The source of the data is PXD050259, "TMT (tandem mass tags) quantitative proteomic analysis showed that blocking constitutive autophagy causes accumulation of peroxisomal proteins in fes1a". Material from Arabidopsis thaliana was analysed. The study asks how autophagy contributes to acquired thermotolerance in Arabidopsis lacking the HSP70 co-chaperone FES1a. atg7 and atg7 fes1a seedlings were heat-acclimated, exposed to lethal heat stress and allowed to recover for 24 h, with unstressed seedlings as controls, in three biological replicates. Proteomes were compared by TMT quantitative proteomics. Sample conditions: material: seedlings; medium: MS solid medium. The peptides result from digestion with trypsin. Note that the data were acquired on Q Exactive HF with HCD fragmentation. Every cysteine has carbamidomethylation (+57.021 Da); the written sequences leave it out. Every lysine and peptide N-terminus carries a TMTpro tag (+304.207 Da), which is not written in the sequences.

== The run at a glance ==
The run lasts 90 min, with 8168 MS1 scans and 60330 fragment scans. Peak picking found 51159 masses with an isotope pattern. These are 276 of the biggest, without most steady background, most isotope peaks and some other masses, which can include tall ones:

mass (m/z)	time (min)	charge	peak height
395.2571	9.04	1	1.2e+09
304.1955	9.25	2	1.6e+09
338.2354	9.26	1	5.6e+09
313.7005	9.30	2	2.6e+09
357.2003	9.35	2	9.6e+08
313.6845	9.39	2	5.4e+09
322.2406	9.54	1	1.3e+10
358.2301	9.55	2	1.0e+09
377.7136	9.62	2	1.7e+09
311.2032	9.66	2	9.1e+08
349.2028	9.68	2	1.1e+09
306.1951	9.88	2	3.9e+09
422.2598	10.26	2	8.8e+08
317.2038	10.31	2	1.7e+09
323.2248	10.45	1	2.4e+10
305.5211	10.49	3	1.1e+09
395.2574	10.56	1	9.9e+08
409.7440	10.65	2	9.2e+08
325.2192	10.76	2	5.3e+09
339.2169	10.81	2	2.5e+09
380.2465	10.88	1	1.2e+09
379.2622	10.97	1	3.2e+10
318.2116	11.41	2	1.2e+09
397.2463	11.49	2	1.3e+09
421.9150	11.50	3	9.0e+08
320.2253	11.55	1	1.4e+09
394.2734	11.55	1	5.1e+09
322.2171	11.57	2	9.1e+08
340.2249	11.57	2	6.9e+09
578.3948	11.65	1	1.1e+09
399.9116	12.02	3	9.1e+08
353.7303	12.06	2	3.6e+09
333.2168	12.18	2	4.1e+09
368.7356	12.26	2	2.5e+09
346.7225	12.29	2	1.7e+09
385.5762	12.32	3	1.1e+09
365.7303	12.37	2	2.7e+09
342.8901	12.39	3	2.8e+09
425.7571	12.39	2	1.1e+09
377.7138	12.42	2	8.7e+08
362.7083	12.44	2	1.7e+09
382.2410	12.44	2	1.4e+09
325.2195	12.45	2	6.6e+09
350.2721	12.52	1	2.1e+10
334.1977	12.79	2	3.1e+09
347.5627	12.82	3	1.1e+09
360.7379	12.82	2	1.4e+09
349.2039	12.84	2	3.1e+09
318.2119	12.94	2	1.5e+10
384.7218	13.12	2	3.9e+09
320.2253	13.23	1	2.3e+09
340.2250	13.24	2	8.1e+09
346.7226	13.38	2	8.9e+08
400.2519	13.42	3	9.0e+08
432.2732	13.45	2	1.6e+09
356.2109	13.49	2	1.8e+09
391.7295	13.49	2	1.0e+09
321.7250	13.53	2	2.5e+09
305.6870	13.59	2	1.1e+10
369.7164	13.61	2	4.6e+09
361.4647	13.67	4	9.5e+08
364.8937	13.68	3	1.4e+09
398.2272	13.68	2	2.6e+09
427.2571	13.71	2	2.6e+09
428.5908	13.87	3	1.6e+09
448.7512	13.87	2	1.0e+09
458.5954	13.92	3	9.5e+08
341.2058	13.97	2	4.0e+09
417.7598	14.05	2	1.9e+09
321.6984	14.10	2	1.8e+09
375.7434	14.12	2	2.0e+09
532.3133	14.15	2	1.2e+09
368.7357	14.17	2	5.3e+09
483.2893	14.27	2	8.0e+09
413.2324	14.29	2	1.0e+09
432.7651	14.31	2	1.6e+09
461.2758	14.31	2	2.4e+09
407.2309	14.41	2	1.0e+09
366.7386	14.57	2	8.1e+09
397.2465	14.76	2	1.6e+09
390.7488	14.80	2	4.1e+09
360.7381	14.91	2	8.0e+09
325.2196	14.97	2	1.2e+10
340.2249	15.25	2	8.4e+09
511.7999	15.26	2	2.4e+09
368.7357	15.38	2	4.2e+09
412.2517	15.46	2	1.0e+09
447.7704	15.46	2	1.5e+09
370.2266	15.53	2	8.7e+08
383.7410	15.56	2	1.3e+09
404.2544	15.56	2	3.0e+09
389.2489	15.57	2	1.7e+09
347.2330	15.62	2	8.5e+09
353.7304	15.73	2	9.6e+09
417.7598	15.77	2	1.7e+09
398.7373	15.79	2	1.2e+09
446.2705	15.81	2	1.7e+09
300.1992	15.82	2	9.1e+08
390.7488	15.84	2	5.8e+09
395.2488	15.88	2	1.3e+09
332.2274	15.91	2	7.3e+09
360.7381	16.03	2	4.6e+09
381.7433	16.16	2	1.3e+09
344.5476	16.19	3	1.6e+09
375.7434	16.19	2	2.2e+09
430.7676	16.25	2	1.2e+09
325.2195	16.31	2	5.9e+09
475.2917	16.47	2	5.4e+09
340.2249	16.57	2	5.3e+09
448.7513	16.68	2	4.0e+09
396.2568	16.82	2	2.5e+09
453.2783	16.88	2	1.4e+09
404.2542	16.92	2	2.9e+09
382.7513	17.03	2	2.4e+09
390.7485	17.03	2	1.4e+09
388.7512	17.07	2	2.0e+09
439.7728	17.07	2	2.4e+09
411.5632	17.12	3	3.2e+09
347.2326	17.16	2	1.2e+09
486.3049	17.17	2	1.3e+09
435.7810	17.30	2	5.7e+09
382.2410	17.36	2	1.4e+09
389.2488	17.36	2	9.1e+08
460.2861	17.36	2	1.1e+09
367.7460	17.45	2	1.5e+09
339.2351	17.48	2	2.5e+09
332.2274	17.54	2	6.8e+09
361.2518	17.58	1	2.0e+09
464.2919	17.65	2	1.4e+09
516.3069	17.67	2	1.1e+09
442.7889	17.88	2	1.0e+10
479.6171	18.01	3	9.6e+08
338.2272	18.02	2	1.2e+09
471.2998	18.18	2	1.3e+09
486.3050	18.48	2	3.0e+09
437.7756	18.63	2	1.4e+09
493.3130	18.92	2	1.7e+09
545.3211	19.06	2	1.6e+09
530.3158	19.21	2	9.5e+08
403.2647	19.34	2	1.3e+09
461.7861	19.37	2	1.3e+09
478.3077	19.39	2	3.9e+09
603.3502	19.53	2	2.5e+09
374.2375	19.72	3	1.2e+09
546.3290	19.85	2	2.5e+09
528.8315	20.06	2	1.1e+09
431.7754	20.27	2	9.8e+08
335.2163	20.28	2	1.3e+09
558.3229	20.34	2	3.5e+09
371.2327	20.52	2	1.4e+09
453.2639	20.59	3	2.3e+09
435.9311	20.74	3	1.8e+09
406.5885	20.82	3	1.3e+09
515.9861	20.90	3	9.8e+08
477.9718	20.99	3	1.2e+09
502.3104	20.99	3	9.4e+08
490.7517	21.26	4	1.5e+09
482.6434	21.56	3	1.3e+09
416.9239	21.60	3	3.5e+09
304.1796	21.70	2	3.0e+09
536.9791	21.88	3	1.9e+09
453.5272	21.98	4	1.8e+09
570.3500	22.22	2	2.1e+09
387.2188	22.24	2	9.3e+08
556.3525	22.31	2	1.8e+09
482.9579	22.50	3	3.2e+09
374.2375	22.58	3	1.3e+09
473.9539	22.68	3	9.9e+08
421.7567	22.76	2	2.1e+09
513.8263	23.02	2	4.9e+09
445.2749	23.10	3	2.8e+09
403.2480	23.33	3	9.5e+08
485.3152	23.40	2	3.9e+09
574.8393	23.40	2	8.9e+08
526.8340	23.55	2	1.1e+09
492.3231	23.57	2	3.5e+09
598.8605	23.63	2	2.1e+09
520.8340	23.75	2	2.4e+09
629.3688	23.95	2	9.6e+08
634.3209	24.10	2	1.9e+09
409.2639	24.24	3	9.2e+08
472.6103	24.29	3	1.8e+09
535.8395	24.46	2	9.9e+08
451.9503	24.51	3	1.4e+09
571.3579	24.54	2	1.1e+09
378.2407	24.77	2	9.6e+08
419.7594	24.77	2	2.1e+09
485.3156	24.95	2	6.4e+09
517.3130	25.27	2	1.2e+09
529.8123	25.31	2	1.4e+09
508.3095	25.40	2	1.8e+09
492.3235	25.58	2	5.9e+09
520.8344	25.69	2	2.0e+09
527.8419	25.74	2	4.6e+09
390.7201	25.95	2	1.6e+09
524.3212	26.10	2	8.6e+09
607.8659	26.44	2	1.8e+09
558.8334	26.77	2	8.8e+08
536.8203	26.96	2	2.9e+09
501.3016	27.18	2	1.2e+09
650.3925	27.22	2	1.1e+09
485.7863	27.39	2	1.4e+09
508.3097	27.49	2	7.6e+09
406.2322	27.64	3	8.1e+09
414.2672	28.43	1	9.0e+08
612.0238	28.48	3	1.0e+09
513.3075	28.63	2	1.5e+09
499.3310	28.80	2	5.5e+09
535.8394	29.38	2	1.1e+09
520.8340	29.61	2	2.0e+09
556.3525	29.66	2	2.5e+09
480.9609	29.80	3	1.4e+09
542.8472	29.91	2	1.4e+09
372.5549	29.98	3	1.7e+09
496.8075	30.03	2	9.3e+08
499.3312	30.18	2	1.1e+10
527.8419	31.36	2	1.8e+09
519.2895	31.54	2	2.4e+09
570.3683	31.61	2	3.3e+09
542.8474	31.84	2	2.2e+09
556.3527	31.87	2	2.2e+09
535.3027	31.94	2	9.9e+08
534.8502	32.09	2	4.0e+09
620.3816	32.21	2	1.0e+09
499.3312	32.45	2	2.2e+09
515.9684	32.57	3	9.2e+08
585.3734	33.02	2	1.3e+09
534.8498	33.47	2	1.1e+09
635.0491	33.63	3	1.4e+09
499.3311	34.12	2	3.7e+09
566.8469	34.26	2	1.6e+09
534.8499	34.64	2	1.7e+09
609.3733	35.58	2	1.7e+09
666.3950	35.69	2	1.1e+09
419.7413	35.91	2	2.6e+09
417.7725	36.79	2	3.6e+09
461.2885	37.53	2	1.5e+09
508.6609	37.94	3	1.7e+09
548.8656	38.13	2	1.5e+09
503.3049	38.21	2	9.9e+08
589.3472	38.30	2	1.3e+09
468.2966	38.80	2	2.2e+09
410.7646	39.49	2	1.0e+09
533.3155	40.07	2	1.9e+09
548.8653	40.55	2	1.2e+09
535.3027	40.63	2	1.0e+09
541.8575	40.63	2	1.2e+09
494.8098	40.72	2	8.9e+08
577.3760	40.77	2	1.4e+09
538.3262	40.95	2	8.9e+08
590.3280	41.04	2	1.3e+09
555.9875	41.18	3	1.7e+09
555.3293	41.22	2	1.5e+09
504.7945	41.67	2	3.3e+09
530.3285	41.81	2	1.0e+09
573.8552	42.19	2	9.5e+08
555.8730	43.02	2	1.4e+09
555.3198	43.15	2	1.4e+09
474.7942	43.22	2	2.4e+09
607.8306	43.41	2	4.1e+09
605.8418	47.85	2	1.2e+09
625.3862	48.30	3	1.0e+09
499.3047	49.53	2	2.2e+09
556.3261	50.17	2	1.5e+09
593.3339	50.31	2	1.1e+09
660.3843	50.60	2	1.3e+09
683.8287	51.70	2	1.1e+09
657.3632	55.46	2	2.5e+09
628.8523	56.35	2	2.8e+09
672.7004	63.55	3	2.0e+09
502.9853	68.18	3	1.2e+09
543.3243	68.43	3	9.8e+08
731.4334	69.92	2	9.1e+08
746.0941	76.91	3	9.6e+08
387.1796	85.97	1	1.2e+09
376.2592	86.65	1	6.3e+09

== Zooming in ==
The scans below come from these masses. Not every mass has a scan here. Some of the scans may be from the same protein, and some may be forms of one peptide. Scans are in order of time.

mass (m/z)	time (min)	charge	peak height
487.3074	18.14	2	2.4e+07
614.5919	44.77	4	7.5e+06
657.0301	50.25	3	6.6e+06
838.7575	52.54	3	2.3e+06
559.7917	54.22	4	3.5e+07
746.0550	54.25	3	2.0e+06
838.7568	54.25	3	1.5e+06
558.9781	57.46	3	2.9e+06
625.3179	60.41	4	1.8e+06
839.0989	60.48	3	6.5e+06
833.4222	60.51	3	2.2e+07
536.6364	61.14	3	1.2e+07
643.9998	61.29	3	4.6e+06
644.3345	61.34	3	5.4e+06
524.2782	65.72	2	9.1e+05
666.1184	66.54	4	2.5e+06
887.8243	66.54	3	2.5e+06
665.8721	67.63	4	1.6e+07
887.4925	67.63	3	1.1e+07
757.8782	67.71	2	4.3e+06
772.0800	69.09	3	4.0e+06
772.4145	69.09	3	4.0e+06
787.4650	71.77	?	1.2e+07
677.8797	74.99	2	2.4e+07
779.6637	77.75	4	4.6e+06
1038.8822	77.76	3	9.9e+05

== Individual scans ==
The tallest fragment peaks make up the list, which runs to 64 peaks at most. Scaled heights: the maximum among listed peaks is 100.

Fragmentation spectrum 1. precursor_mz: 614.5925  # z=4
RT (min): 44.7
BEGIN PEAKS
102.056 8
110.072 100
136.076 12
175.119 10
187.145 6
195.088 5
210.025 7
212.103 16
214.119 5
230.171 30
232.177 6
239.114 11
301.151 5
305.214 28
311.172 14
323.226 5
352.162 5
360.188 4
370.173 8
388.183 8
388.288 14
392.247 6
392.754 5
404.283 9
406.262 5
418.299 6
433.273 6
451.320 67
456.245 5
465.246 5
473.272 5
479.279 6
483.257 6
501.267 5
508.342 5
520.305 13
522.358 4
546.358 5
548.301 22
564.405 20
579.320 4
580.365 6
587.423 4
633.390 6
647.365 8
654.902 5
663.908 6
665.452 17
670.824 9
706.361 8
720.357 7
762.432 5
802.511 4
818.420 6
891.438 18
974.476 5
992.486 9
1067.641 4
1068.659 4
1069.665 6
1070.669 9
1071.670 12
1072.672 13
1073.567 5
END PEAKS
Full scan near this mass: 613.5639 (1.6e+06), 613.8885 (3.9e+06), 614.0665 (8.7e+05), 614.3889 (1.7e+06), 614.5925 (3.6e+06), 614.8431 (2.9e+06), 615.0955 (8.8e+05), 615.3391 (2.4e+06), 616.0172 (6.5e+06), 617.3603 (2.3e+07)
Sequence: QDVEDTHPNVLTHTIK, high, 99%
Protein: Suppressor of mec-8 and unc-52 protein homolog 1 (SMU1, Q8W117)
Peaks accounted for: imm(E) = 102.06 | imm(H) = 110.07 | int PN = 212.10 | int NV = 214.12 | int TH = 239.11 | cleaved tag = 305.21 | int PNV = 311.17 | y4-H2O++ = 392.75 | b1 = 433.27 | y1 = 451.32 | a2 = 520.31 | b2 = 548.30 | y2 = 564.41 | b3 = 647.37 | y9-H2O++ = 654.90 | y9++ = 663.91 | y3 = 665.45 | b9++ = 670.82 | b10++ = 720.36 | y4 = 802.51 | b12-H2O++ = 818.42 | b5 = 891.44 | b6-H2O = 974.48 | b6 = 992.49

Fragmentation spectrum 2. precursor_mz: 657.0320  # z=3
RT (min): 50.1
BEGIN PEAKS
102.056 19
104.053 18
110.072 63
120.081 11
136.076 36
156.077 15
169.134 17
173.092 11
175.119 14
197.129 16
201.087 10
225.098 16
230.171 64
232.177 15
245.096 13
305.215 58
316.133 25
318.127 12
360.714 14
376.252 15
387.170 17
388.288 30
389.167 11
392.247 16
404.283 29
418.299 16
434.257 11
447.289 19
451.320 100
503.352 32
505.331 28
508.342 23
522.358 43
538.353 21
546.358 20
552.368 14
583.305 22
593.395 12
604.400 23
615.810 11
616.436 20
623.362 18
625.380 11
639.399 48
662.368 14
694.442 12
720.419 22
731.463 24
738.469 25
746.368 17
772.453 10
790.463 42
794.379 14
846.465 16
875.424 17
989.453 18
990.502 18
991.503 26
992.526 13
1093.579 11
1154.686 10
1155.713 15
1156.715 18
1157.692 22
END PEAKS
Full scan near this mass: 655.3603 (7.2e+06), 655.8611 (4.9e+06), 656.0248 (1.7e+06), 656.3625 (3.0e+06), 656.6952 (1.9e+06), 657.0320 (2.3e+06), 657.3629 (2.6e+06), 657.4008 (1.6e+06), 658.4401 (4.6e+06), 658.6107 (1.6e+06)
Sequence: VVIDCATANPDGK via the M+1 peak, high, 98%
Protein: ATP-citrate synthase alpha chain protein 1 (ACLA-1, Q9SGY2) (or a close relative)
Peaks accounted for: cleaved tag = 305.22 | y4++ = 360.71 | b1 = 404.28 | y1 = 451.32 | b2 = 503.35 | y2 = 508.34 | b3 = 616.44 | y4 = 720.42 | b4 = 731.46

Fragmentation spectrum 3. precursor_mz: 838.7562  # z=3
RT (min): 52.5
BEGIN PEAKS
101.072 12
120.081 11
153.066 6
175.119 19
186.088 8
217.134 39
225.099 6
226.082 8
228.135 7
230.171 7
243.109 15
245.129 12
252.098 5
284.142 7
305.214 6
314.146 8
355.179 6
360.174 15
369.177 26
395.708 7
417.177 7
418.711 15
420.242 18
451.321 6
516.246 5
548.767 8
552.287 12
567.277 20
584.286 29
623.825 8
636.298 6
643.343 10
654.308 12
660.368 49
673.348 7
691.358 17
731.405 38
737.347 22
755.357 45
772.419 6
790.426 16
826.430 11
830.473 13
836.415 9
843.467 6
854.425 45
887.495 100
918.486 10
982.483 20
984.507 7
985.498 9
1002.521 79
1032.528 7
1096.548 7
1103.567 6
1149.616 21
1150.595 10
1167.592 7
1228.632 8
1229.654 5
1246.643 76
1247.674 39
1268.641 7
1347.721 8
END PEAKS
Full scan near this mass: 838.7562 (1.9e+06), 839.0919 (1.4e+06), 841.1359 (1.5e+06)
Sequence: DM[Oxidation]STVQNATPFN[Deamidated]GVAPSTTVR, fairly high, 90%
Protein: Nitrilase 1 (NIT1, P32961)
Peaks accounted for: imm(Q) = 101.07 | imm(F) = 120.08 | y1 = 175.12 | int NA = 186.09 | int PF-CO = 217.13 | int VQ = 228.14 | int QN = 243.11 | int PF = 245.13 | cleaved tag = 305.21 | int QNA = 314.15 | int PFN[Deamidated]G = 417.18 | b1 = 420.24 | int PFN[Deamidated]GV = 516.25 | b2 = 567.28 | y12++ = 623.83 | b3-H2O = 636.30 | y6-NH3 = 643.34 | b3 = 654.31 | y6 = 660.37 | b4-CH4SO = 691.36 | y7 = 731.41 | b4-H2O = 737.35 | b4 = 755.36 | b5-CH4SO = 790.43 | a5 = 826.43 | y8 = 830.47 | b5-H2O = 836.42 | b5 = 854.43 | y9 = 887.50 | b6-CH4SO = 918.49 | b6 = 982.48 | y10-H2O = 984.51 | y10-NH3 = 985.50 | y10 = 1002.52 | b7-CH4SO = 1032.53 | b8-CH4SO = 1103.57 | y12-H2O = 1228.63 | y12 = 1246.64

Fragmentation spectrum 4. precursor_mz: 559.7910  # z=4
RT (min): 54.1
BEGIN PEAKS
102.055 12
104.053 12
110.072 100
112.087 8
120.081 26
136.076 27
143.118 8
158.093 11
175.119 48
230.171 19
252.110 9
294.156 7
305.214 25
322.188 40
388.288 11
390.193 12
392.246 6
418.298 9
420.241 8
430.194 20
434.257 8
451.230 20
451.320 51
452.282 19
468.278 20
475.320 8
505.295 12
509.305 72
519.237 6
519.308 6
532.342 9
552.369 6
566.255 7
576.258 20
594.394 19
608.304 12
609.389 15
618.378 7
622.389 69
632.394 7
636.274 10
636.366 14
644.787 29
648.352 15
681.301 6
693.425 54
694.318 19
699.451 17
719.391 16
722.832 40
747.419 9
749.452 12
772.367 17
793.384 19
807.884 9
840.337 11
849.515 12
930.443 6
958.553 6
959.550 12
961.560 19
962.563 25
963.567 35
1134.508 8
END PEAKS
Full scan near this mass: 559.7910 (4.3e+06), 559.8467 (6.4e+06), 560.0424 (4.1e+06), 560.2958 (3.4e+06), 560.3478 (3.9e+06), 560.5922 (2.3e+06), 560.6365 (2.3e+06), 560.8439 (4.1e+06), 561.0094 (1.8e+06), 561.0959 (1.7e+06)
Sequence: FGLAVGVHNEEGRDEFR, high, 99%
Protein: Nitrilase 1 (NIT1, P32961) (or a close relative)
Peaks accounted for: imm(E) = 102.06 | imm(H) = 110.07 | imm(R-NH3) = 112.09 | imm(F) = 120.08 | y1-NH3 = 158.09 | y1 = 175.12 | int HN = 252.11 | int GVH = 294.16 | cleaved tag = 305.21 | y2 = 322.19 | y6++ = 390.19 | y10+++ = 430.19 | y3 = 451.23 | b1 = 452.28 | b2 = 509.31 | y8++ = 519.24 | y4 = 566.26 | y9++ = 576.26 | a3 = 594.39 | b3 = 622.39 | y10-NH3++ = 636.27 | y10++ = 644.79 | b4 = 693.43 | y11++ = 694.32 | y12++ = 722.83 | y13++ = 772.37 | y14++ = 807.88 | b6 = 849.52
Likely also present: YPALHVEENFR, charge 3, m/z 560.30; its peaks: b3 = 636.37 | b4 = 749.45 | y6 = 793.38 | y7 = 930.44

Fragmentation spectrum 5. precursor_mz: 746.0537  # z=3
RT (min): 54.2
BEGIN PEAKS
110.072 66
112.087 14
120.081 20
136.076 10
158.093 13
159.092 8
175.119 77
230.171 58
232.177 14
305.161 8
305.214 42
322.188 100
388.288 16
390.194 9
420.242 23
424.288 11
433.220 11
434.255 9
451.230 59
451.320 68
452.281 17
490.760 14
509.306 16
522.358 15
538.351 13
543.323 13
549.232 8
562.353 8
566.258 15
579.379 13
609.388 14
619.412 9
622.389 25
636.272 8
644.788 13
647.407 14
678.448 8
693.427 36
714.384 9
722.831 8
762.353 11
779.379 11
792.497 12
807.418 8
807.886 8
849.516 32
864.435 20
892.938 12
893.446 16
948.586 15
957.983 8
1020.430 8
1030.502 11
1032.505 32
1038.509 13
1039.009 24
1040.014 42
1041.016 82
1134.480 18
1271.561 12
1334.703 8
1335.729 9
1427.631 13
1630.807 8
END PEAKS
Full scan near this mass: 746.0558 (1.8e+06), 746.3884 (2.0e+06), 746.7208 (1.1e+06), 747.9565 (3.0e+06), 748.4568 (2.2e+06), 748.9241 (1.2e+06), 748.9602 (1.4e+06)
The same neutral mass as scan 4, at another charge and at about the same time. The peaks in common include scan 4's y1, y2, y3, y4, y6++, y10++, y12++ and y14++.
Sequence: FGLAVGVHNEEGRDEFR, high, 99%
Protein: Nitrilase 1 (NIT1, P32961) (or a close relative)
Peaks accounted for: imm(H) = 110.07 | imm(R-NH3) = 112.09 | imm(F) = 120.08 | y1-NH3 = 158.09 | y1 = 175.12 | y2-NH3 = 305.16 | cleaved tag = 305.21 | y2 = 322.19 | y6++ = 390.19 | a1 = 424.29 | y3-H2O = 433.22 | y3 = 451.23 | b1 = 452.28 | b2 = 509.31 | b8++ = 543.32 | y4-NH3 = 549.23 | y4 = 566.26 | b3 = 622.39 | y10-NH3++ = 636.27 | y10++ = 644.79 | b4 = 693.43 | y12++ = 722.83 | y6-NH3 = 762.35 | y6 = 779.38 | b5 = 792.50 | y14++ = 807.89 | b6 = 849.52 | y15++ = 864.44 | y16++ = 892.94 | y16++ 13C = 893.45 | b7 = 948.59 | b15++ = 957.98 | y8-NH3 = 1020.43 | y9-NH3 = 1134.48 | y12-NH3 = 1427.63

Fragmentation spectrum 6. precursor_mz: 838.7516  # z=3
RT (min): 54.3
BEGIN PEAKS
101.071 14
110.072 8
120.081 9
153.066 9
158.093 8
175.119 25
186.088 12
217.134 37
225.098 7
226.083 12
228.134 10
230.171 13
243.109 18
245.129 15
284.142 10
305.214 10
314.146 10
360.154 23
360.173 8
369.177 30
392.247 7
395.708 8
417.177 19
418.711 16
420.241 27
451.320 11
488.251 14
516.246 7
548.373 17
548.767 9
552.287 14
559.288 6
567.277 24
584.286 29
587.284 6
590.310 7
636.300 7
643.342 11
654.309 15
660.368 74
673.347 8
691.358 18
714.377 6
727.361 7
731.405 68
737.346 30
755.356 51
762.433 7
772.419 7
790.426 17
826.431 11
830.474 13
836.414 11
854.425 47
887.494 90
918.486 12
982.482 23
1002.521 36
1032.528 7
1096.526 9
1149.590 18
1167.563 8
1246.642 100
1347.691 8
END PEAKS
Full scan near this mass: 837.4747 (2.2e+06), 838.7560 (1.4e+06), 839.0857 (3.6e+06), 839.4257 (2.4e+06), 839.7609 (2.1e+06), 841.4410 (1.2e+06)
The same precursor as scan 3, but 2 min later. Shared peaks include that scan's b6, y1, y6, y7, y8, y9, y10 and y12.
Sequence: DM[Oxidation]STVQNATPFN[Deamidated]GVAPSTTVR, high, 99%
Protein: Nitrilase 1 (NIT1, P32961)
Peaks accounted for: imm(Q) = 101.07 | imm(F) = 120.08 | y1-NH3 = 158.09 | y1 = 175.12 | int NA = 186.09 | int PF-CO = 217.13 | int VQ = 228.13 | int QN = 243.11 | int PF = 245.13 | cleaved tag = 305.21 | int QNA = 314.15 | int PFN[Deamidated] = 360.15 | a1 = 392.25 | int PFN[Deamidated]G = 417.18 | b1 = 420.24 | int PFN[Deamidated]GV = 516.25 | b2 = 567.28 | int PFN[Deamidated]GVA = 587.28 | b3-CH4SO = 590.31 | b3-H2O = 636.30 | y6-NH3 = 643.34 | b3 = 654.31 | y6 = 660.37 | b4-CH4SO = 691.36 | y7-NH3 = 714.38 | a4 = 727.36 | y7 = 731.41 | b4-H2O = 737.35 | b4 = 755.36 | b5-CH4SO = 790.43 | a5 = 826.43 | y8 = 830.47 | b5-H2O = 836.41 | b5 = 854.43 | y9 = 887.49 | b6-CH4SO = 918.49 | b6 = 982.48 | y10 = 1002.52 | b7-CH4SO = 1032.53 | b7 = 1096.53 | y11 = 1149.59 | b8 = 1167.56 | y12 = 1246.64 | y13 = 1347.69

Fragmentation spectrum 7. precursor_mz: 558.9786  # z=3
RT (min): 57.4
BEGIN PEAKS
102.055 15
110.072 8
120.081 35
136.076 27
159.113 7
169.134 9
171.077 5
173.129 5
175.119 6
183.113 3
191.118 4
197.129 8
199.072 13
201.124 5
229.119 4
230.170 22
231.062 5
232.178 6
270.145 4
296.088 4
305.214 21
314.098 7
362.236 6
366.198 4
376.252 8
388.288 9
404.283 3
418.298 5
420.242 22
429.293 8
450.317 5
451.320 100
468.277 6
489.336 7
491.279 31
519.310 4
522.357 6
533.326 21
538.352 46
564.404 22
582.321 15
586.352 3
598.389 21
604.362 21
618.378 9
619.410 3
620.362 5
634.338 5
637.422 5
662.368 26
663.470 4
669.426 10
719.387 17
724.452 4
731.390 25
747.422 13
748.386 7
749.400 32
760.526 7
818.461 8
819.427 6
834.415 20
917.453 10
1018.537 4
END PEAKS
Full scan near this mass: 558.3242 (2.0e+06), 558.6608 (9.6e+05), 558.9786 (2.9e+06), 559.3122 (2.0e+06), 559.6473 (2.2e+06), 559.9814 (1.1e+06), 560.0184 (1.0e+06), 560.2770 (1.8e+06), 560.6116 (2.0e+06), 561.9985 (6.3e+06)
Sequence: GELDDTAAFK, high, 99%
Protein: ATP-citrate synthase alpha chain protein 1 (ACLA-1, Q9SGY2) (or a close relative)
Peaks accounted for: imm(E) = 102.06 | imm(F) = 120.08 | cleaved tag = 305.21 | b1 = 362.24 | y1 = 451.32 | b2 = 491.28 | b3-H2O = 586.35 | y2 = 598.39 | b3 = 604.36 | y3 = 669.43 | b4 = 719.39 | b5 = 834.42 | b6-H2O = 917.45
Likely also present: DIESLSSVSK, charge 3, m/z 558.32; its peaks: b2 = 533.33 | y2 = 538.35 | y3 = 637.42 | b3 = 662.37 | y4 = 724.45 | b4 = 749.40

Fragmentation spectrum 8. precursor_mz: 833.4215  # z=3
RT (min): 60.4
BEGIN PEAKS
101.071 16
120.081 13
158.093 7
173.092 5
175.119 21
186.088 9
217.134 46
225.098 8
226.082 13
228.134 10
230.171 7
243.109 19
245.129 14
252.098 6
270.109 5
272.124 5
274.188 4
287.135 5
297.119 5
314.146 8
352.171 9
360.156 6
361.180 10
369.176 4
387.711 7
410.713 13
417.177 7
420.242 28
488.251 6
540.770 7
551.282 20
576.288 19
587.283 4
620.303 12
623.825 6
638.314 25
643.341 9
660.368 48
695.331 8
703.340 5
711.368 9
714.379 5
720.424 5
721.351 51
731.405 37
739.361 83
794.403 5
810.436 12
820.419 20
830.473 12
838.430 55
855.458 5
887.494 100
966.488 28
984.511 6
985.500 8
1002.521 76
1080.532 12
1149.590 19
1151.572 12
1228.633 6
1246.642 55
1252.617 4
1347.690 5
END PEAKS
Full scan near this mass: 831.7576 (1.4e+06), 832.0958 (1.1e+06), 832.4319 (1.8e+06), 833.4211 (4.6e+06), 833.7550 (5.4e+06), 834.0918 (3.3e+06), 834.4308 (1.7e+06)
Against scan 6, the neutral mass is about 15.99 Da lighter. The peaks in common include that scan's y6, y7, y8, y9, y10, y11, y12 and y13. Shifted by that mass: that scan's b2 to 551.28, b3 to 638.31, b4 to 739.36, b5 to 838.43, b6 to 966.49.
Sequence: DMSTVQNATPFN[Deamidated]GVAPSTTVR, high, 99%
Protein: Nitrilase 1 (NIT1, P32961)
Peaks accounted for: imm(Q) = 101.07 | imm(F) = 120.08 | y1-NH3 = 158.09 | int AT = 173.09 | y1 = 175.12 | int NA = 186.09 | int PF-CO = 217.13 | int VQ = 228.13 | int QN = 243.11 | int PF = 245.13 | int N[Deamidated]GV = 272.12 | y2 = 274.19 | int NAT = 287.14 | int QNA = 314.15 | int PFN[Deamidated] = 360.16 | int PFN[Deamidated]G = 417.18 | b1 = 420.24 | b2 = 551.28 | int PFN[Deamidated]GVA = 587.28 | b3-H2O = 620.30 | y12++ = 623.83 | b3 = 638.31 | y6-NH3 = 643.34 | y6 = 660.37 | a4 = 711.37 | y7-NH3 = 714.38 | b4-H2O = 721.35 | y7 = 731.41 | b4 = 739.36 | a5 = 810.44 | b5-H2O = 820.42 | y8 = 830.47 | b5 = 838.43 | y9 = 887.49 | b6 = 966.49 | y10-H2O = 984.51 | y10-NH3 = 985.50 | y10 = 1002.52 | b7 = 1080.53 | y11 = 1149.59 | b8 = 1151.57 | y12-H2O = 1228.63 | y12 = 1246.64 | b9 = 1252.62 | y13 = 1347.69

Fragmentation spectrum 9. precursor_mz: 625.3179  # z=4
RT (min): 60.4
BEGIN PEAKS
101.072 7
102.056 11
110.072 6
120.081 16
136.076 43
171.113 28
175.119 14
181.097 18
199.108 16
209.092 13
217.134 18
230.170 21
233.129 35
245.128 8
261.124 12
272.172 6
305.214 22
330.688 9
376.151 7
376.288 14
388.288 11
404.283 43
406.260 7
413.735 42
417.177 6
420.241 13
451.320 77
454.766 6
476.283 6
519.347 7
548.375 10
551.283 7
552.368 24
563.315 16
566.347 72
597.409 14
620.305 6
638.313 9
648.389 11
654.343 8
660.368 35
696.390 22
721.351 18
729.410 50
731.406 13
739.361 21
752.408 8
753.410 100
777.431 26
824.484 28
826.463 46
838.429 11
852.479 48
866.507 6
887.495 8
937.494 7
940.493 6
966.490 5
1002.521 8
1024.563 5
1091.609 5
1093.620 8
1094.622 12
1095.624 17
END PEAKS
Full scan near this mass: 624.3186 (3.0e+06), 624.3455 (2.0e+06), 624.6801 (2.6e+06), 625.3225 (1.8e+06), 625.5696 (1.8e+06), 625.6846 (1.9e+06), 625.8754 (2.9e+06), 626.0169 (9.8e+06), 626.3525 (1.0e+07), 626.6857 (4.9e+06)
The same neutral mass as scan 8, in a different charge state and at about the same time. Shared peaks include scan 8's b4, b5, b6, y1, y6, y7, y9 and y10.
Sequence: DMSTVQNATPFN[Deamidated]GVAPSTTVR, fairly high, 85%; alternatively anything else, very low, 15%
Protein: Nitrilase 1 (NIT1, P32961)
Peaks accounted for: imm(Q) = 101.07 | imm(F) = 120.08 | y1 = 175.12 | cleaved tag = 305.21 | y6++ = 330.69 | b1 = 420.24 | y4 = 476.28 | b2 = 551.28 | y5 = 563.32 | b3-H2O = 620.31 | b3 = 638.31 | y6 = 660.37 | b4-H2O = 721.35 | y7 = 731.41 | b4 = 739.36 | b5 = 838.43 | y9 = 887.50 | b6 = 966.49 | y10 = 1002.52

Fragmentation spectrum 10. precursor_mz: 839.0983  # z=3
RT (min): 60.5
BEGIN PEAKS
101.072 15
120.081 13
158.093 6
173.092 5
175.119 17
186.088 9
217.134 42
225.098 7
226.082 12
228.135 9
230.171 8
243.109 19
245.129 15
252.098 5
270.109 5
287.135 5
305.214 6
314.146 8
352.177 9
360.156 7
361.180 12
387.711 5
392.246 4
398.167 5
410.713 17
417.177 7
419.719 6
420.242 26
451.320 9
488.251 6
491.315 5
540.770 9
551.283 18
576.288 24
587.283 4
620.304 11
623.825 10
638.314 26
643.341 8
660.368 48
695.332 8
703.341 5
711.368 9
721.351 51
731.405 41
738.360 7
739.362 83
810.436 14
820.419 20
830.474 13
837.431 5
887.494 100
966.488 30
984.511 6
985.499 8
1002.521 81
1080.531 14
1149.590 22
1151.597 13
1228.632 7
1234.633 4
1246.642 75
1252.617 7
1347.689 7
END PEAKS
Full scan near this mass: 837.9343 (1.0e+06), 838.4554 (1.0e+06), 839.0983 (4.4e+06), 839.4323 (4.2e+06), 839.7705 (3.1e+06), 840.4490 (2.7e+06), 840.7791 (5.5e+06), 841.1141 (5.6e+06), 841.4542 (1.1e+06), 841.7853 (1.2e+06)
Sequence: DMSTVQNATP[Oxidation]FNGVAPSTTVR via the M+2 peak, fairly high, 95%
Protein: Nitrilase 1 (NIT1, P32961)
Peaks accounted for: imm(Q) = 101.07 | imm(F) = 120.08 | y1-NH3 = 158.09 | int AT = 173.09 | y1 = 175.12 | int NA = 186.09 | int VQ = 228.14 | int QN = 243.11 | int NAT = 287.14 | cleaved tag = 305.21 | int QNA = 314.15 | a1 = 392.25 | b1 = 420.24 | b2 = 551.28 | b3-H2O = 620.30 | b3 = 638.31 | y6-NH3 = 643.34 | y6 = 660.37 | a4 = 711.37 | b4-H2O = 721.35 | y7 = 731.41 | b4 = 739.36 | b5-H2O = 820.42 | y8 = 830.47 | y9 = 887.49 | b6 = 966.49 | y10-NH3 = 984.51 | b7 = 1080.53 | b9 = 1252.62

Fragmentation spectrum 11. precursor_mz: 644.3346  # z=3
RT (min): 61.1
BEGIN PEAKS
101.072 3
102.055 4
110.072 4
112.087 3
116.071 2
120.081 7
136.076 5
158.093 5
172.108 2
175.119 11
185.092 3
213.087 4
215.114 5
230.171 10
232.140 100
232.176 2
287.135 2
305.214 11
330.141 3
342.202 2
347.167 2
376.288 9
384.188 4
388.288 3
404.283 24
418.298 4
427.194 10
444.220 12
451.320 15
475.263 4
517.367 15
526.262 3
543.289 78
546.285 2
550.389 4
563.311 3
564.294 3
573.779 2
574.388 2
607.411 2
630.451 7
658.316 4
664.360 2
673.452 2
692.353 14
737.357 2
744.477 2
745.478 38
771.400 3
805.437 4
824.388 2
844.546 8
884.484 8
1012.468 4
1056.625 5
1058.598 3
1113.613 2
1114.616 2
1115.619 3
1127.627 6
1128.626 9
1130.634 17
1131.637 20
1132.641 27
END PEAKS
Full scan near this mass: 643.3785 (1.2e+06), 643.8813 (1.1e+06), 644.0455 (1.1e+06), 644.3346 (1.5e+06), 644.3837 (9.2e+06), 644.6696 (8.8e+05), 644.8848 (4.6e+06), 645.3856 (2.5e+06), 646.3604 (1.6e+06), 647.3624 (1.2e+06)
Sequence: DGSQLLSTSFDQTAR via the M+1 peak, fairly high, 90%
Protein: Suppressor of mec-8 and unc-52 protein homolog 1 (SMU1, Q8W117)
Peaks accounted for: imm(Q) = 101.07 | imm(R-NH3) = 112.09 | imm(F) = 120.08 | y1-NH3 = 158.09 | y1 = 175.12 | y5-NH3++ = 287.14 | cleaved tag = 305.21 | y4 = 475.26 | b3-H2O = 546.29 | b3 = 564.29 | a4 = 664.36 | b4 = 692.35 | y6 = 737.36 | b5 = 805.44 | y7 = 824.39 | y9 = 1012.47

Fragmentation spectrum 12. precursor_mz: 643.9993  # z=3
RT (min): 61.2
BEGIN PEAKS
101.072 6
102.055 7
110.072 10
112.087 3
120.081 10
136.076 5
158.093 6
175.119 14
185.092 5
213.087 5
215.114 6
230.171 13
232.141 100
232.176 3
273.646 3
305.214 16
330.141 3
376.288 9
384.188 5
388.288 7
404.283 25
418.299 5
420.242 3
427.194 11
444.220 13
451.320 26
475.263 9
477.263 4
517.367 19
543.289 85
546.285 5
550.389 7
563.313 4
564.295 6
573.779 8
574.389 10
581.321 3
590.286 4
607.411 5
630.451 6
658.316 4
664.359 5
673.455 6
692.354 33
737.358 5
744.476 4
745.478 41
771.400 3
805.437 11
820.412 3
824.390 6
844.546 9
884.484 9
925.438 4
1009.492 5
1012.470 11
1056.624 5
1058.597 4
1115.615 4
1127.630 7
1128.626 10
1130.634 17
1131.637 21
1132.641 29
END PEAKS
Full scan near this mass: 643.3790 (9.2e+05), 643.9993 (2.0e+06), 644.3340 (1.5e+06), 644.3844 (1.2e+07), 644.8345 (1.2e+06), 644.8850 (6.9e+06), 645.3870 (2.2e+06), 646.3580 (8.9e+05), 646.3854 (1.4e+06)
Sequence: DGSQLLSTSFDQTAR, high, 99%
Protein: Suppressor of mec-8 and unc-52 protein homolog 1 (SMU1, Q8W117)
Peaks accounted for: imm(Q) = 101.07 | imm(R-NH3) = 112.09 | imm(F) = 120.08 | y1-NH3 = 158.09 | y1 = 175.12 | cleaved tag = 305.21 | b1 = 420.24 | y4 = 475.26 | b2 = 477.26 | b3-H2O = 546.29 | b3 = 564.30 | y5 = 590.29 | a4 = 664.36 | b4 = 692.35 | y6 = 737.36 | b5 = 805.44 | y7 = 824.39 | y8 = 925.44 | y9 = 1012.47

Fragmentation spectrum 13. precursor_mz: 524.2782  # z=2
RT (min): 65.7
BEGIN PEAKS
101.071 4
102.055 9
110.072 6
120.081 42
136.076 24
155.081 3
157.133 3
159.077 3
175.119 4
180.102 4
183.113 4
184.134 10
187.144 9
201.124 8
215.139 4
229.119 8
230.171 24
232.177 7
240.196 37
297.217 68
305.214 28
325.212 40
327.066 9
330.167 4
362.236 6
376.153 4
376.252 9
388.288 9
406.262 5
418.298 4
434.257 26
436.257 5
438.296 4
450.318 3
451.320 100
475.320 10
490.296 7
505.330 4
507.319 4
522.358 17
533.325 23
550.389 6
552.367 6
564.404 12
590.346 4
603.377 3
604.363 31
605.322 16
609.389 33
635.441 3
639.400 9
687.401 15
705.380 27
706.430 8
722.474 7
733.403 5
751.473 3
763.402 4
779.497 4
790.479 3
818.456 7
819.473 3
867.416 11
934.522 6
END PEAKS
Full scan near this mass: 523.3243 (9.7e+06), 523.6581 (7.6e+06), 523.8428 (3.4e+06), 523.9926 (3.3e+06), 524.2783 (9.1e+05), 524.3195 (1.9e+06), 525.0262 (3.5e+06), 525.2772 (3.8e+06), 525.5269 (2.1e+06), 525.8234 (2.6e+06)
Sequence: none found

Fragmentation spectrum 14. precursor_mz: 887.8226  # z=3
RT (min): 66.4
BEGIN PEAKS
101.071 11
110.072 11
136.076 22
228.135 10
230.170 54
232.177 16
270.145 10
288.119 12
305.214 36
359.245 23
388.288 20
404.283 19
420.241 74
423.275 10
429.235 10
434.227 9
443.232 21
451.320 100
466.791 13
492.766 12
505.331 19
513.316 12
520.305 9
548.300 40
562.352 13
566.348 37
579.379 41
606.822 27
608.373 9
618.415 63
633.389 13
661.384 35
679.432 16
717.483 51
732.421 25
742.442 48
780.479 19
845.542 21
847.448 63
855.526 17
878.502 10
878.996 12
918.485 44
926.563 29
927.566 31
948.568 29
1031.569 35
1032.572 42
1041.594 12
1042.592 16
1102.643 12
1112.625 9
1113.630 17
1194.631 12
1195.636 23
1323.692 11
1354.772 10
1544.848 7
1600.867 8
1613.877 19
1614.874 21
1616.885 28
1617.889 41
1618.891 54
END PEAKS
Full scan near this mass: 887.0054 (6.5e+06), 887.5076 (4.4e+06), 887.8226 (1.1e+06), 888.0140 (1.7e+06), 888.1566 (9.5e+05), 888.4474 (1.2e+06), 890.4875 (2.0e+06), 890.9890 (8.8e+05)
Sequence: VTIVQSSTVYN[Deamidated]DTPATIDK, medium, 65%; alternatively VTIVQSSTVYNDTPATIDK via the M+1 peak, very low, 20%
The 1 Da shift has two readings: isotope or deamidation.
Protein: Nitrilase 1 (NIT1, P32961) (or a close relative)
Peaks accounted for, taking the likeliest candidate: imm(Q) = 101.07 | imm(Y) = 136.08 | int TPA = 270.15 | cleaved tag = 305.21 | b1 = 404.28 | y1 = 451.32 | b2 = 505.33 | y2 = 566.35 | b3 = 618.42 | y3 = 679.43 | b4 = 717.48 | y4 = 780.48 | b5 = 845.54 | y6 = 948.57 | b8-H2O = 1102.64

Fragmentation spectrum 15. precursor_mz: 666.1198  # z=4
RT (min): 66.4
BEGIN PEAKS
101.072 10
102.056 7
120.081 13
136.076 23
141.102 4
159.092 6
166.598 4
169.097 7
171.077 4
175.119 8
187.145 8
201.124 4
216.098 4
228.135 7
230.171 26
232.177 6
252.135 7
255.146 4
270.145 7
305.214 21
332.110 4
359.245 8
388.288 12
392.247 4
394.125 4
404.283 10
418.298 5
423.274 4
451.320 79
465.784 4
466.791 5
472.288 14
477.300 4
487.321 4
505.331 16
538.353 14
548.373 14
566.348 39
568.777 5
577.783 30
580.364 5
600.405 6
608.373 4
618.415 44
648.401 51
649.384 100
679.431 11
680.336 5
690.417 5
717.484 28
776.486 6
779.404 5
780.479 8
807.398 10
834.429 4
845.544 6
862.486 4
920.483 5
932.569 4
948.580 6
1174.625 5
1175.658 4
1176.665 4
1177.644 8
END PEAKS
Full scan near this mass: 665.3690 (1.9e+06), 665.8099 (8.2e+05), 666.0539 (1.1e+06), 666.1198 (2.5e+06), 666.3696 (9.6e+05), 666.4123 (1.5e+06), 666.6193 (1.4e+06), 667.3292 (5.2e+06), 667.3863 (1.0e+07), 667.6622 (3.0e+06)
Sequence: VTIVQSSTVYNDTPATIDK via the M+1 peak, low, 50%; alternatively VTIVQSSTVYN[Deamidated]DTPATIDK, low, 40%
The 1 Da shift has two readings: isotope or deamidation.
Protein: Nitrilase 1 (NIT1, P32961) (or a close relative)
Peaks accounted for, taking the likeliest candidate: imm(Q) = 101.07 | imm(Y) = 136.08 | int TPA-H2O = 252.14 | int TPA = 270.15 | cleaved tag = 305.21 | b1 = 404.28 | y1 = 451.32 | y6-H2O++ = 465.78 | b2-H2O = 487.32 | b2 = 505.33 | y2 = 566.35 | b3-H2O = 600.41 | b3 = 618.42 | y3 = 679.43 | b4 = 717.48 | y4 = 780.48 | b5 = 845.54 | b6 = 932.57

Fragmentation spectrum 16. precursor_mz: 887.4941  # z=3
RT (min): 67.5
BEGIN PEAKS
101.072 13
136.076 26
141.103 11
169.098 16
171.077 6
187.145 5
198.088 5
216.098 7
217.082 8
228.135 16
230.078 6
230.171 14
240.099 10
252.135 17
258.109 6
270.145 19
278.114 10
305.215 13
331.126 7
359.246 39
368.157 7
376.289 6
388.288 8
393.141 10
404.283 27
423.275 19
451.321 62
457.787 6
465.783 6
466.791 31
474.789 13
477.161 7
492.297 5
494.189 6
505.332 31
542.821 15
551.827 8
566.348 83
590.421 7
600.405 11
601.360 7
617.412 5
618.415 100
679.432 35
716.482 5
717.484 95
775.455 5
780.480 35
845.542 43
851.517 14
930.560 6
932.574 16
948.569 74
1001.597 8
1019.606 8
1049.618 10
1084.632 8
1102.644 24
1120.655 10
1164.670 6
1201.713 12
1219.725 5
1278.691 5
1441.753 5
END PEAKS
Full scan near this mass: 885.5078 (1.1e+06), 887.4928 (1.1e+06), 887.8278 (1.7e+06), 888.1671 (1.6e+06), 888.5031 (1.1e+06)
Sequence: VTIVQSSTVYNDTPATIDK, medium, 65%; alternatively VTIVQSSTVYNDTPATLDK, very low, 35%
These differ only by I and L, which have the same mass.
Protein: Nitrilase 1 (NIT1, P32961) (or a close relative)
Peaks accounted for, taking the likeliest candidate: imm(Q) = 101.07 | imm(Y) = 136.08 | int PA-CO = 141.10 | int PA = 169.10 | int QS-H2O = 198.09 | int QS = 216.10 | int DT = 217.08 | int VQ = 228.14 | int ND = 230.08 | int TPA-H2O = 252.14 | int TPA = 270.15 | int YN = 278.11 | cleaved tag = 305.22 | int NDT = 331.13 | a1 = 376.29 | int YND = 393.14 | b1 = 404.28 | y1 = 451.32 | y6-H2O++ = 465.78 | y6++ = 474.79 | int YNDT = 494.19 | b2 = 505.33 | y2 = 566.35 | a3 = 590.42 | b3-H2O = 600.41 | b3 = 618.42 | y3 = 679.43 | b4 = 717.48 | y4 = 780.48 | b5 = 845.54 | y5 = 851.52 | y6-H2O = 930.56 | b6 = 932.57 | y6 = 948.57 | b7-H2O = 1001.60 | b7 = 1019.61 | y7 = 1049.62 | b8-H2O = 1102.64 | b8 = 1120.66 | b9-H2O = 1201.71 | b9 = 1219.73 | y9 = 1278.69 | y10 = 1441.75

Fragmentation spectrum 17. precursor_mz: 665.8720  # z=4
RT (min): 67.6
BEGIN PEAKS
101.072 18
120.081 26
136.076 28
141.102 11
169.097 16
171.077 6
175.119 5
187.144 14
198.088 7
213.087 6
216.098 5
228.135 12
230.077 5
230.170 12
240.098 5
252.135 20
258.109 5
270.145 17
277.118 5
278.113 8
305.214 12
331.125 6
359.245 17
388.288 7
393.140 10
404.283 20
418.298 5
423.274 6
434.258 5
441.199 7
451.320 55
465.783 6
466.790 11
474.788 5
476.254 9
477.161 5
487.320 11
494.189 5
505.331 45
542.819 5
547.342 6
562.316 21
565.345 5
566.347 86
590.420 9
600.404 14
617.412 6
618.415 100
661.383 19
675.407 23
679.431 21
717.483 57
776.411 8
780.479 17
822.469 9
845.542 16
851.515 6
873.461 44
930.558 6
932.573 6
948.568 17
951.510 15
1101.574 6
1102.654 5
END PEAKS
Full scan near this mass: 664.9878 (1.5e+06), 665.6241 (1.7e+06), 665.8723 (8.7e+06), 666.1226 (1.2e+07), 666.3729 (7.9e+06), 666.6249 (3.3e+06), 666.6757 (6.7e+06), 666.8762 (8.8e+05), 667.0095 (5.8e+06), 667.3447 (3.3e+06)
Sequence: VTIVQSSTVYNDTPATIDK, medium, 65%; alternatively VTIVQSSTVYNDTPATLDK, very low, 35%
These differ only by I and L, which have the same mass.
Protein: Nitrilase 1 (NIT1, P32961) (or a close relative)
Peaks accounted for, taking the likeliest candidate: imm(Q) = 101.07 | imm(Y) = 136.08 | int PA-CO = 141.10 | int PA = 169.10 | int QS-H2O = 198.09 | int QS = 216.10 | int VQ = 228.14 | int ND = 230.08 | int TPA-H2O = 252.14 | int TPA = 270.15 | int YN = 278.11 | cleaved tag = 305.21 | int NDT = 331.13 | int YND = 393.14 | b1 = 404.28 | y1 = 451.32 | y6-H2O++ = 465.78 | y6++ = 474.79 | b2-H2O = 487.32 | int YNDT = 494.19 | b2 = 505.33 | y2 = 566.35 | a3 = 590.42 | b3-H2O = 600.40 | b3 = 618.42 | y3 = 679.43 | b4 = 717.48 | y4 = 780.48 | b5 = 845.54 | y5 = 851.52 | y6-H2O = 930.56 | b6 = 932.57 | y6 = 948.57

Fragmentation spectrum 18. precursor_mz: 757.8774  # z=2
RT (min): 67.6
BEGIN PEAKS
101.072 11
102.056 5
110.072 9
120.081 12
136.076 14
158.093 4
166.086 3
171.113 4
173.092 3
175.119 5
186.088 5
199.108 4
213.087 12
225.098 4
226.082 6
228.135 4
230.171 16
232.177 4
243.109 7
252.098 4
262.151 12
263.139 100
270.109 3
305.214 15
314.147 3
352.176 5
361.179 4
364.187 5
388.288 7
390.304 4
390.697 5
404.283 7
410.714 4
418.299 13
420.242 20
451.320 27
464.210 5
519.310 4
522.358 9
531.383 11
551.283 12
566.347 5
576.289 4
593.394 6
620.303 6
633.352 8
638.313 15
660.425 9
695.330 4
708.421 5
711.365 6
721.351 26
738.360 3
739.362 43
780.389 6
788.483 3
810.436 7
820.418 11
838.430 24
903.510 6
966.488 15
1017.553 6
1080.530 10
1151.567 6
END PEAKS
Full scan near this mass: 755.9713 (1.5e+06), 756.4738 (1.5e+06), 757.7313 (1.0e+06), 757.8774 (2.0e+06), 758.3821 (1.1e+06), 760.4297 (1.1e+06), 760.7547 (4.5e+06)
Relative to scan 9, the neutral mass is about 983.50 Da lighter. Shared peaks include that scan's b1, b2, b3, b4, b5 and b6.
Sequence: DMSTVQNATPF, high, 99%
Protein: Nitrilase 1 (NIT1, P32961)
Peaks accounted for: imm(Q) = 101.07 | imm(F) = 120.08 | int NA-CO = 158.09 | y1 = 166.09 | int TP-CO = 171.11 | int AT = 173.09 | int NA = 186.09 | int TP = 199.11 | int VQ = 228.14 | int QN = 243.11 | y2 = 263.14 | cleaved tag = 305.21 | int QNA = 314.15 | y3 = 364.19 | b1 = 420.24 | b2 = 551.28 | b3-H2O = 620.30 | b3 = 638.31 | a4 = 711.37 | b4-H2O = 721.35 | b4 = 739.36 | a5 = 810.44 | b5-H2O = 820.42 | b5 = 838.43 | b6 = 966.49 | b7 = 1080.53 | b8 = 1151.57

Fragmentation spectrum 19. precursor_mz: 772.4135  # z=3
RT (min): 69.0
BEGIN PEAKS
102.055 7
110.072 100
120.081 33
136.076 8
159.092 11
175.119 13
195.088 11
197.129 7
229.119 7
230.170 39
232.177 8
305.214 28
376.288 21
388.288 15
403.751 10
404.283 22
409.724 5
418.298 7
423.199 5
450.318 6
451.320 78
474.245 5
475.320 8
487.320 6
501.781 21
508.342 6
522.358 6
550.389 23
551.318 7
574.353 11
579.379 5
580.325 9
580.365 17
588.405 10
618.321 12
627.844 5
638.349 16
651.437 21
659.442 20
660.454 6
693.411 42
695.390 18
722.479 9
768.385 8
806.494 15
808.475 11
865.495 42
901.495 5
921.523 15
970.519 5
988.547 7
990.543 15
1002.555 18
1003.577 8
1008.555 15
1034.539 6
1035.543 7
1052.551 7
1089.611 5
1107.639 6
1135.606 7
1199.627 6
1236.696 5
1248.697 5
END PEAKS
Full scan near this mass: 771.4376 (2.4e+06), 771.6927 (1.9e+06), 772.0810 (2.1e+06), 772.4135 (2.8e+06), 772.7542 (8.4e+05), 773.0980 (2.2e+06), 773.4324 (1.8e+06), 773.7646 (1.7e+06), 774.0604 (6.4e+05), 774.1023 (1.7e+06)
Sequence: VM[Oxidation]SPTESFIHGLDEK via the M+1 peak, high, 99%
Protein: ATP-citrate synthase alpha chain protein 1 (ACLA-1, Q9SGY2)
Peaks accounted for: imm(E) = 102.06 | imm(H) = 110.07 | imm(F) = 120.08 | int HG = 195.09 | int LD = 229.12 | cleaved tag = 305.21 | a1 = 376.29 | b1 = 404.28 | int HGLD = 423.20 | y1 = 451.32 | b2-CH4SO = 487.32 | y6++ = 501.78 | b2 = 551.32 | b3-CH4SO = 574.35 | y2 = 580.37 | b3 = 638.35 | y3 = 695.39 | y4 = 808.48 | y5 = 865.50 | b6-CH4SO = 901.50 | y6 = 1002.56

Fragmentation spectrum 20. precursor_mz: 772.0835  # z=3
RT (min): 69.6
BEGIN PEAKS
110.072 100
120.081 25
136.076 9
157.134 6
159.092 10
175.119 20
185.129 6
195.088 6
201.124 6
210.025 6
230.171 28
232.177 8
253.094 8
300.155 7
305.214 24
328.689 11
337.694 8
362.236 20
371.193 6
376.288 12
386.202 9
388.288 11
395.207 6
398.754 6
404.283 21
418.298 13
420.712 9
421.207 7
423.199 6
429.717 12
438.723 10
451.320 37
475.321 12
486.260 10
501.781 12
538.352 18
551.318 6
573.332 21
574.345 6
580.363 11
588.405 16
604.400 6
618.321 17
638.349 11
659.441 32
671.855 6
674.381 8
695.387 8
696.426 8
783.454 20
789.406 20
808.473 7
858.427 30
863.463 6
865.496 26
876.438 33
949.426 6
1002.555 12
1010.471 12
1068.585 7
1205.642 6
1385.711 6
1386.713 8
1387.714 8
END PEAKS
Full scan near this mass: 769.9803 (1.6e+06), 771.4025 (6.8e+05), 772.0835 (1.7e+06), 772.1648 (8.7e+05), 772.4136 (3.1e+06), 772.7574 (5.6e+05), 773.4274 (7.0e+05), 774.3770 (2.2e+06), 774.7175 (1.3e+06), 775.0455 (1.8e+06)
Sequence: VM[Oxidation]SPTESFIHGLDEK, high, 99%
Protein: ATP-citrate synthase alpha chain protein 1 (ACLA-1, Q9SGY2)
Peaks accounted for: imm(H) = 110.07 | imm(F) = 120.08 | cleaved tag = 305.21 | a1 = 376.29 | b1 = 404.28 | int HGLD = 423.20 | y1 = 451.32 | y6++ = 501.78 | b2 = 551.32 | y2 = 580.36 | b3 = 638.35 | y3 = 695.39 | y4 = 808.47 | y5 = 865.50 | y6 = 1002.56

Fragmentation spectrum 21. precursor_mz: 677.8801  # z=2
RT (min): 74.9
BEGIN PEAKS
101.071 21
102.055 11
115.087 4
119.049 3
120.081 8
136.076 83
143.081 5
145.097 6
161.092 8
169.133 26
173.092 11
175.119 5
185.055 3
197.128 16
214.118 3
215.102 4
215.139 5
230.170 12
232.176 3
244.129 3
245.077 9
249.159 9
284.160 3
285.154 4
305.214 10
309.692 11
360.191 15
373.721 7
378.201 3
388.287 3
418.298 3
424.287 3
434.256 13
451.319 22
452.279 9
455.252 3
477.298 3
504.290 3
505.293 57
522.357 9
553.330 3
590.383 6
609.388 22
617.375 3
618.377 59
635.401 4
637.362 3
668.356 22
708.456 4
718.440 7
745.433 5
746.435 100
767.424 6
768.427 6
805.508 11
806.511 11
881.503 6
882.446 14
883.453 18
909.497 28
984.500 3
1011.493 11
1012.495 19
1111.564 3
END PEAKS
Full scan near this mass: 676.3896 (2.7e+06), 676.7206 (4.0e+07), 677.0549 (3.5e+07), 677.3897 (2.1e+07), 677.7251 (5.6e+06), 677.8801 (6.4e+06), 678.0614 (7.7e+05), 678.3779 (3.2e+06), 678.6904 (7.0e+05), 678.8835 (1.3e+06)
Sequence: EAIQYITAAA, high, 98%
Protein: ATP-citrate synthase alpha chain protein 1 (ACLA-1, Q9SGY2) (or a close relative)
Peaks accounted for: imm(Q) = 101.07 | imm(E) = 102.06 | imm(Y) = 136.08 | y2-H2O = 143.08 | int TA-CO = 145.10 | y2 = 161.09 | int TA = 173.09 | int IT-H2O = 197.13 | y3-H2O = 214.12 | int IT = 215.14 | int TAA = 244.13 | cleaved tag = 305.21 | int YIT-H2O = 360.19 | int YIT = 378.20 | b1 = 434.26 | a2 = 477.30 | b2 = 505.29 | a3 = 590.38 | b3 = 618.38 | a4 = 718.44 | b4 = 746.44 | a5 = 881.50 | b5 = 909.50

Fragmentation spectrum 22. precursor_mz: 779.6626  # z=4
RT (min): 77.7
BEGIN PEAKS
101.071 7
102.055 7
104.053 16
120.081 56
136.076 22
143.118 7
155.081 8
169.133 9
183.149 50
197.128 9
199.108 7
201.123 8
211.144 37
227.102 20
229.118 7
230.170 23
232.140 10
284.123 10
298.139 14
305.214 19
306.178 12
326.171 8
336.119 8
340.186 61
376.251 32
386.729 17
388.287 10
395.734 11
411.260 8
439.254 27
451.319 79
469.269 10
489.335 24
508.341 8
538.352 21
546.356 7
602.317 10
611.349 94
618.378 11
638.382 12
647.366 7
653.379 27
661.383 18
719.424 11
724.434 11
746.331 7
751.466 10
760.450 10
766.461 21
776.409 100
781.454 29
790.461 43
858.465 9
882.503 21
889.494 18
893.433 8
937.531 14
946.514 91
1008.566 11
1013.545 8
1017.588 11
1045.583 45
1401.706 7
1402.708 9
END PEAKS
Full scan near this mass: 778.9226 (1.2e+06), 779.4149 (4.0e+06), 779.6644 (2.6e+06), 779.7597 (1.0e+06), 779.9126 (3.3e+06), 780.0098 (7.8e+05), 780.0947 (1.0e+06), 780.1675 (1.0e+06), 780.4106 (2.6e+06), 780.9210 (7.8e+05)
Sequence: ALGDDIGVPIEVYGPEATMTGICK via the M+1 peak, high, 99%
Protein: ATP-citrate synthase alpha chain protein 1 (ACLA-1, Q9SGY2)
Peaks accounted for: imm(E) = 102.06 | imm(M) = 104.05 | imm(Y) = 136.08 | int GP = 155.08 | int VP-CO = 169.13 | int PI-CO = 183.15 | int VP = 197.13 | int PE-CO = 199.11 | int DI-CO = 201.12 | int PI = 211.14 | int PE = 227.10 | int DI = 229.12 | int GPE = 284.12 | int PEA = 298.14 | cleaved tag = 305.21 | y2++ = 306.18 | int PIE = 340.19 | b1 = 376.25 | int VPIE = 439.25 | y1 = 451.32 | b2 = 489.34 | b3 = 546.36 | int PIEVY = 602.32 | y2 = 611.35 | b4 = 661.38 | y3 = 724.43 | b5 = 776.41 | y4 = 781.45 | y5 = 882.50 | b6 = 889.49 | b7 = 946.51 | y6 = 1013.55 | a8 = 1017.59 | b8 = 1045.58

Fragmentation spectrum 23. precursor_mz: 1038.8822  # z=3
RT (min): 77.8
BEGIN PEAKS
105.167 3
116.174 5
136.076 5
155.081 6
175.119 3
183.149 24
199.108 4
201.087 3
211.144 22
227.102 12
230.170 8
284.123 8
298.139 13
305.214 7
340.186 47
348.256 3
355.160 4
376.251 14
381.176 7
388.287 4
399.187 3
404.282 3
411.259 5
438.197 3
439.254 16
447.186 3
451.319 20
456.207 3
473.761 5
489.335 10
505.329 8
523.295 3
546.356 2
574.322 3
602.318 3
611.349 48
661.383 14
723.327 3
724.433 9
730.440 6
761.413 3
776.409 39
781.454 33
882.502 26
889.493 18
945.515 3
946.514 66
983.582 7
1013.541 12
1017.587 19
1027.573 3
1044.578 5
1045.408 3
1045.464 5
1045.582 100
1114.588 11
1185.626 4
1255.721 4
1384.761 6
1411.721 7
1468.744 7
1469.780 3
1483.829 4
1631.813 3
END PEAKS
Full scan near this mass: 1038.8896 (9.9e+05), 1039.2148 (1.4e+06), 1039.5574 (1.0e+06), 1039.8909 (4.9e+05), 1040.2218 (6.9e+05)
Sequence: ALGDDIGVPIEVYGPEATMTGICK, high, 99%
Protein: ATP-citrate synthase alpha chain protein 1 (ACLA-1, Q9SGY2)
Peaks accounted for: imm(Y) = 136.08 | int GP = 155.08 | int PI-CO = 183.15 | int PE-CO = 199.11 | int EA = 201.09 | int PI = 211.14 | int PE = 227.10 | int GPE = 284.12 | int PEA = 298.14 | cleaved tag = 305.21 | int PIE = 340.19 | a1 = 348.26 | int GPEA = 355.16 | b1 = 376.25 | int PEAT = 399.19 | int VPIE = 439.25 | int YGPE = 447.19 | y1 = 451.32 | b2 = 489.34 | b3 = 546.36 | int PIEVY = 602.32 | y2 = 611.35 | b4 = 661.38 | y3 = 724.43 | b5 = 776.41 | y4 = 781.45 | y5 = 882.50 | b6 = 889.49 | b7 = 946.51 | y6 = 1013.54 | a8 = 1017.59 | b8-H2O = 1027.57 | b8 = 1045.58 | y7 = 1114.59 | y8 = 1185.63 | b10 = 1255.72 | b11 = 1384.76 | y10 = 1411.72 | y11 = 1468.74 | b12 = 1483.83 | y12 = 1631.81

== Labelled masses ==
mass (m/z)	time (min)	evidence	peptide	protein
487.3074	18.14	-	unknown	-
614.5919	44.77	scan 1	QDVEDTHPNVLTHTIK	SMU1
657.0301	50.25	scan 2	VVIDCATANPDGK via the M+1 peak	ACLA-1 (or a close relative)
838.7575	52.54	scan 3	DM[Oxidation]STVQNATPFN[Deamidated]GVAPSTTVR	NIT1
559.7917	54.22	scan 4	FGLAVGVHNEEGRDEFR	NIT1 (or a close relative)
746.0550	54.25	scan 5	FGLAVGVHNEEGRDEFR	NIT1 (or a close relative)
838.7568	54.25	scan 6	DM[Oxidation]STVQNATPFN[Deamidated]GVAPSTTVR	NIT1
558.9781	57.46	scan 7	GELDDTAAFK	ACLA-1 (or a close relative)
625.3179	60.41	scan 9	DMSTVQNATPFN[Deamidated]GVAPSTTVR	NIT1
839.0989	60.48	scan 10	DMSTVQNATP[Oxidation]FNGVAPSTTVR via the M+2 peak	NIT1
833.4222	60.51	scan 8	DMSTVQNATPFN[Deamidated]GVAPSTTVR	NIT1
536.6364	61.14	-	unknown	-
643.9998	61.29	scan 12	DGSQLLSTSFDQTAR	SMU1
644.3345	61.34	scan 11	DGSQLLSTSFDQTAR via the M+1 peak	SMU1
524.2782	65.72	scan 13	unknown	-
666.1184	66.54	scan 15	VTIVQSSTVYNDTPATIDK via the M+1 peak (uncertain)	NIT1 (or a close relative)
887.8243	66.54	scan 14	VTIVQSSTVYN[Deamidated]DTPATIDK (uncertain)	NIT1 (or a close relative)
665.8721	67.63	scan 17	VTIVQSSTVYNDTPATIDK (I or L uncertain)	NIT1 (or a close relative)
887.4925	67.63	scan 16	VTIVQSSTVYNDTPATIDK (I or L uncertain)	NIT1 (or a close relative)
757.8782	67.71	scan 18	DMSTVQNATPF	NIT1
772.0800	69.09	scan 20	VM[Oxidation]SPTESFIHGLDEK	ACLA-1
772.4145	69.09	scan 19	VM[Oxidation]SPTESFIHGLDEK via the M+1 peak	ACLA-1
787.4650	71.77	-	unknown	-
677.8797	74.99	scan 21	EAIQYITAAA	ACLA-1 (or a close relative)
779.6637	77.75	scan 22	ALGDDIGVPIEVYGPEATMTGICK via the M+1 peak	ACLA-1
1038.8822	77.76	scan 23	ALGDDIGVPIEVYGPEATMTGICK	ACLA-1

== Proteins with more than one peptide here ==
- Scans 1, 11 and 12: 2 peptides of Suppressor of mec-8 and unc-52 protein homolog 1 (SMU1, Q8W117). These scans cover residues 194-209 and 316-330 of its 511 residues.
- Scans 2, 7, 19, 20, 21, 22 and 23: 5 peptides of ATP-citrate synthase alpha chain protein 1 (ACLA-1, Q9SGY2). These scans cover residues 216-225, 242-256, 319-331 and 390-423 of its 423 residues. 3 of the peptides could also come from a close relative.
- Scans 3, 4, 5, 6, 8, 9, 10, 14, 15, 16, 17 and 18: 4 peptides of Nitrilase 1 (NIT1, P32961). These scans cover residues 6-45 and 77-93 of its 346 residues. 2 of the peptides could also come from a close relative.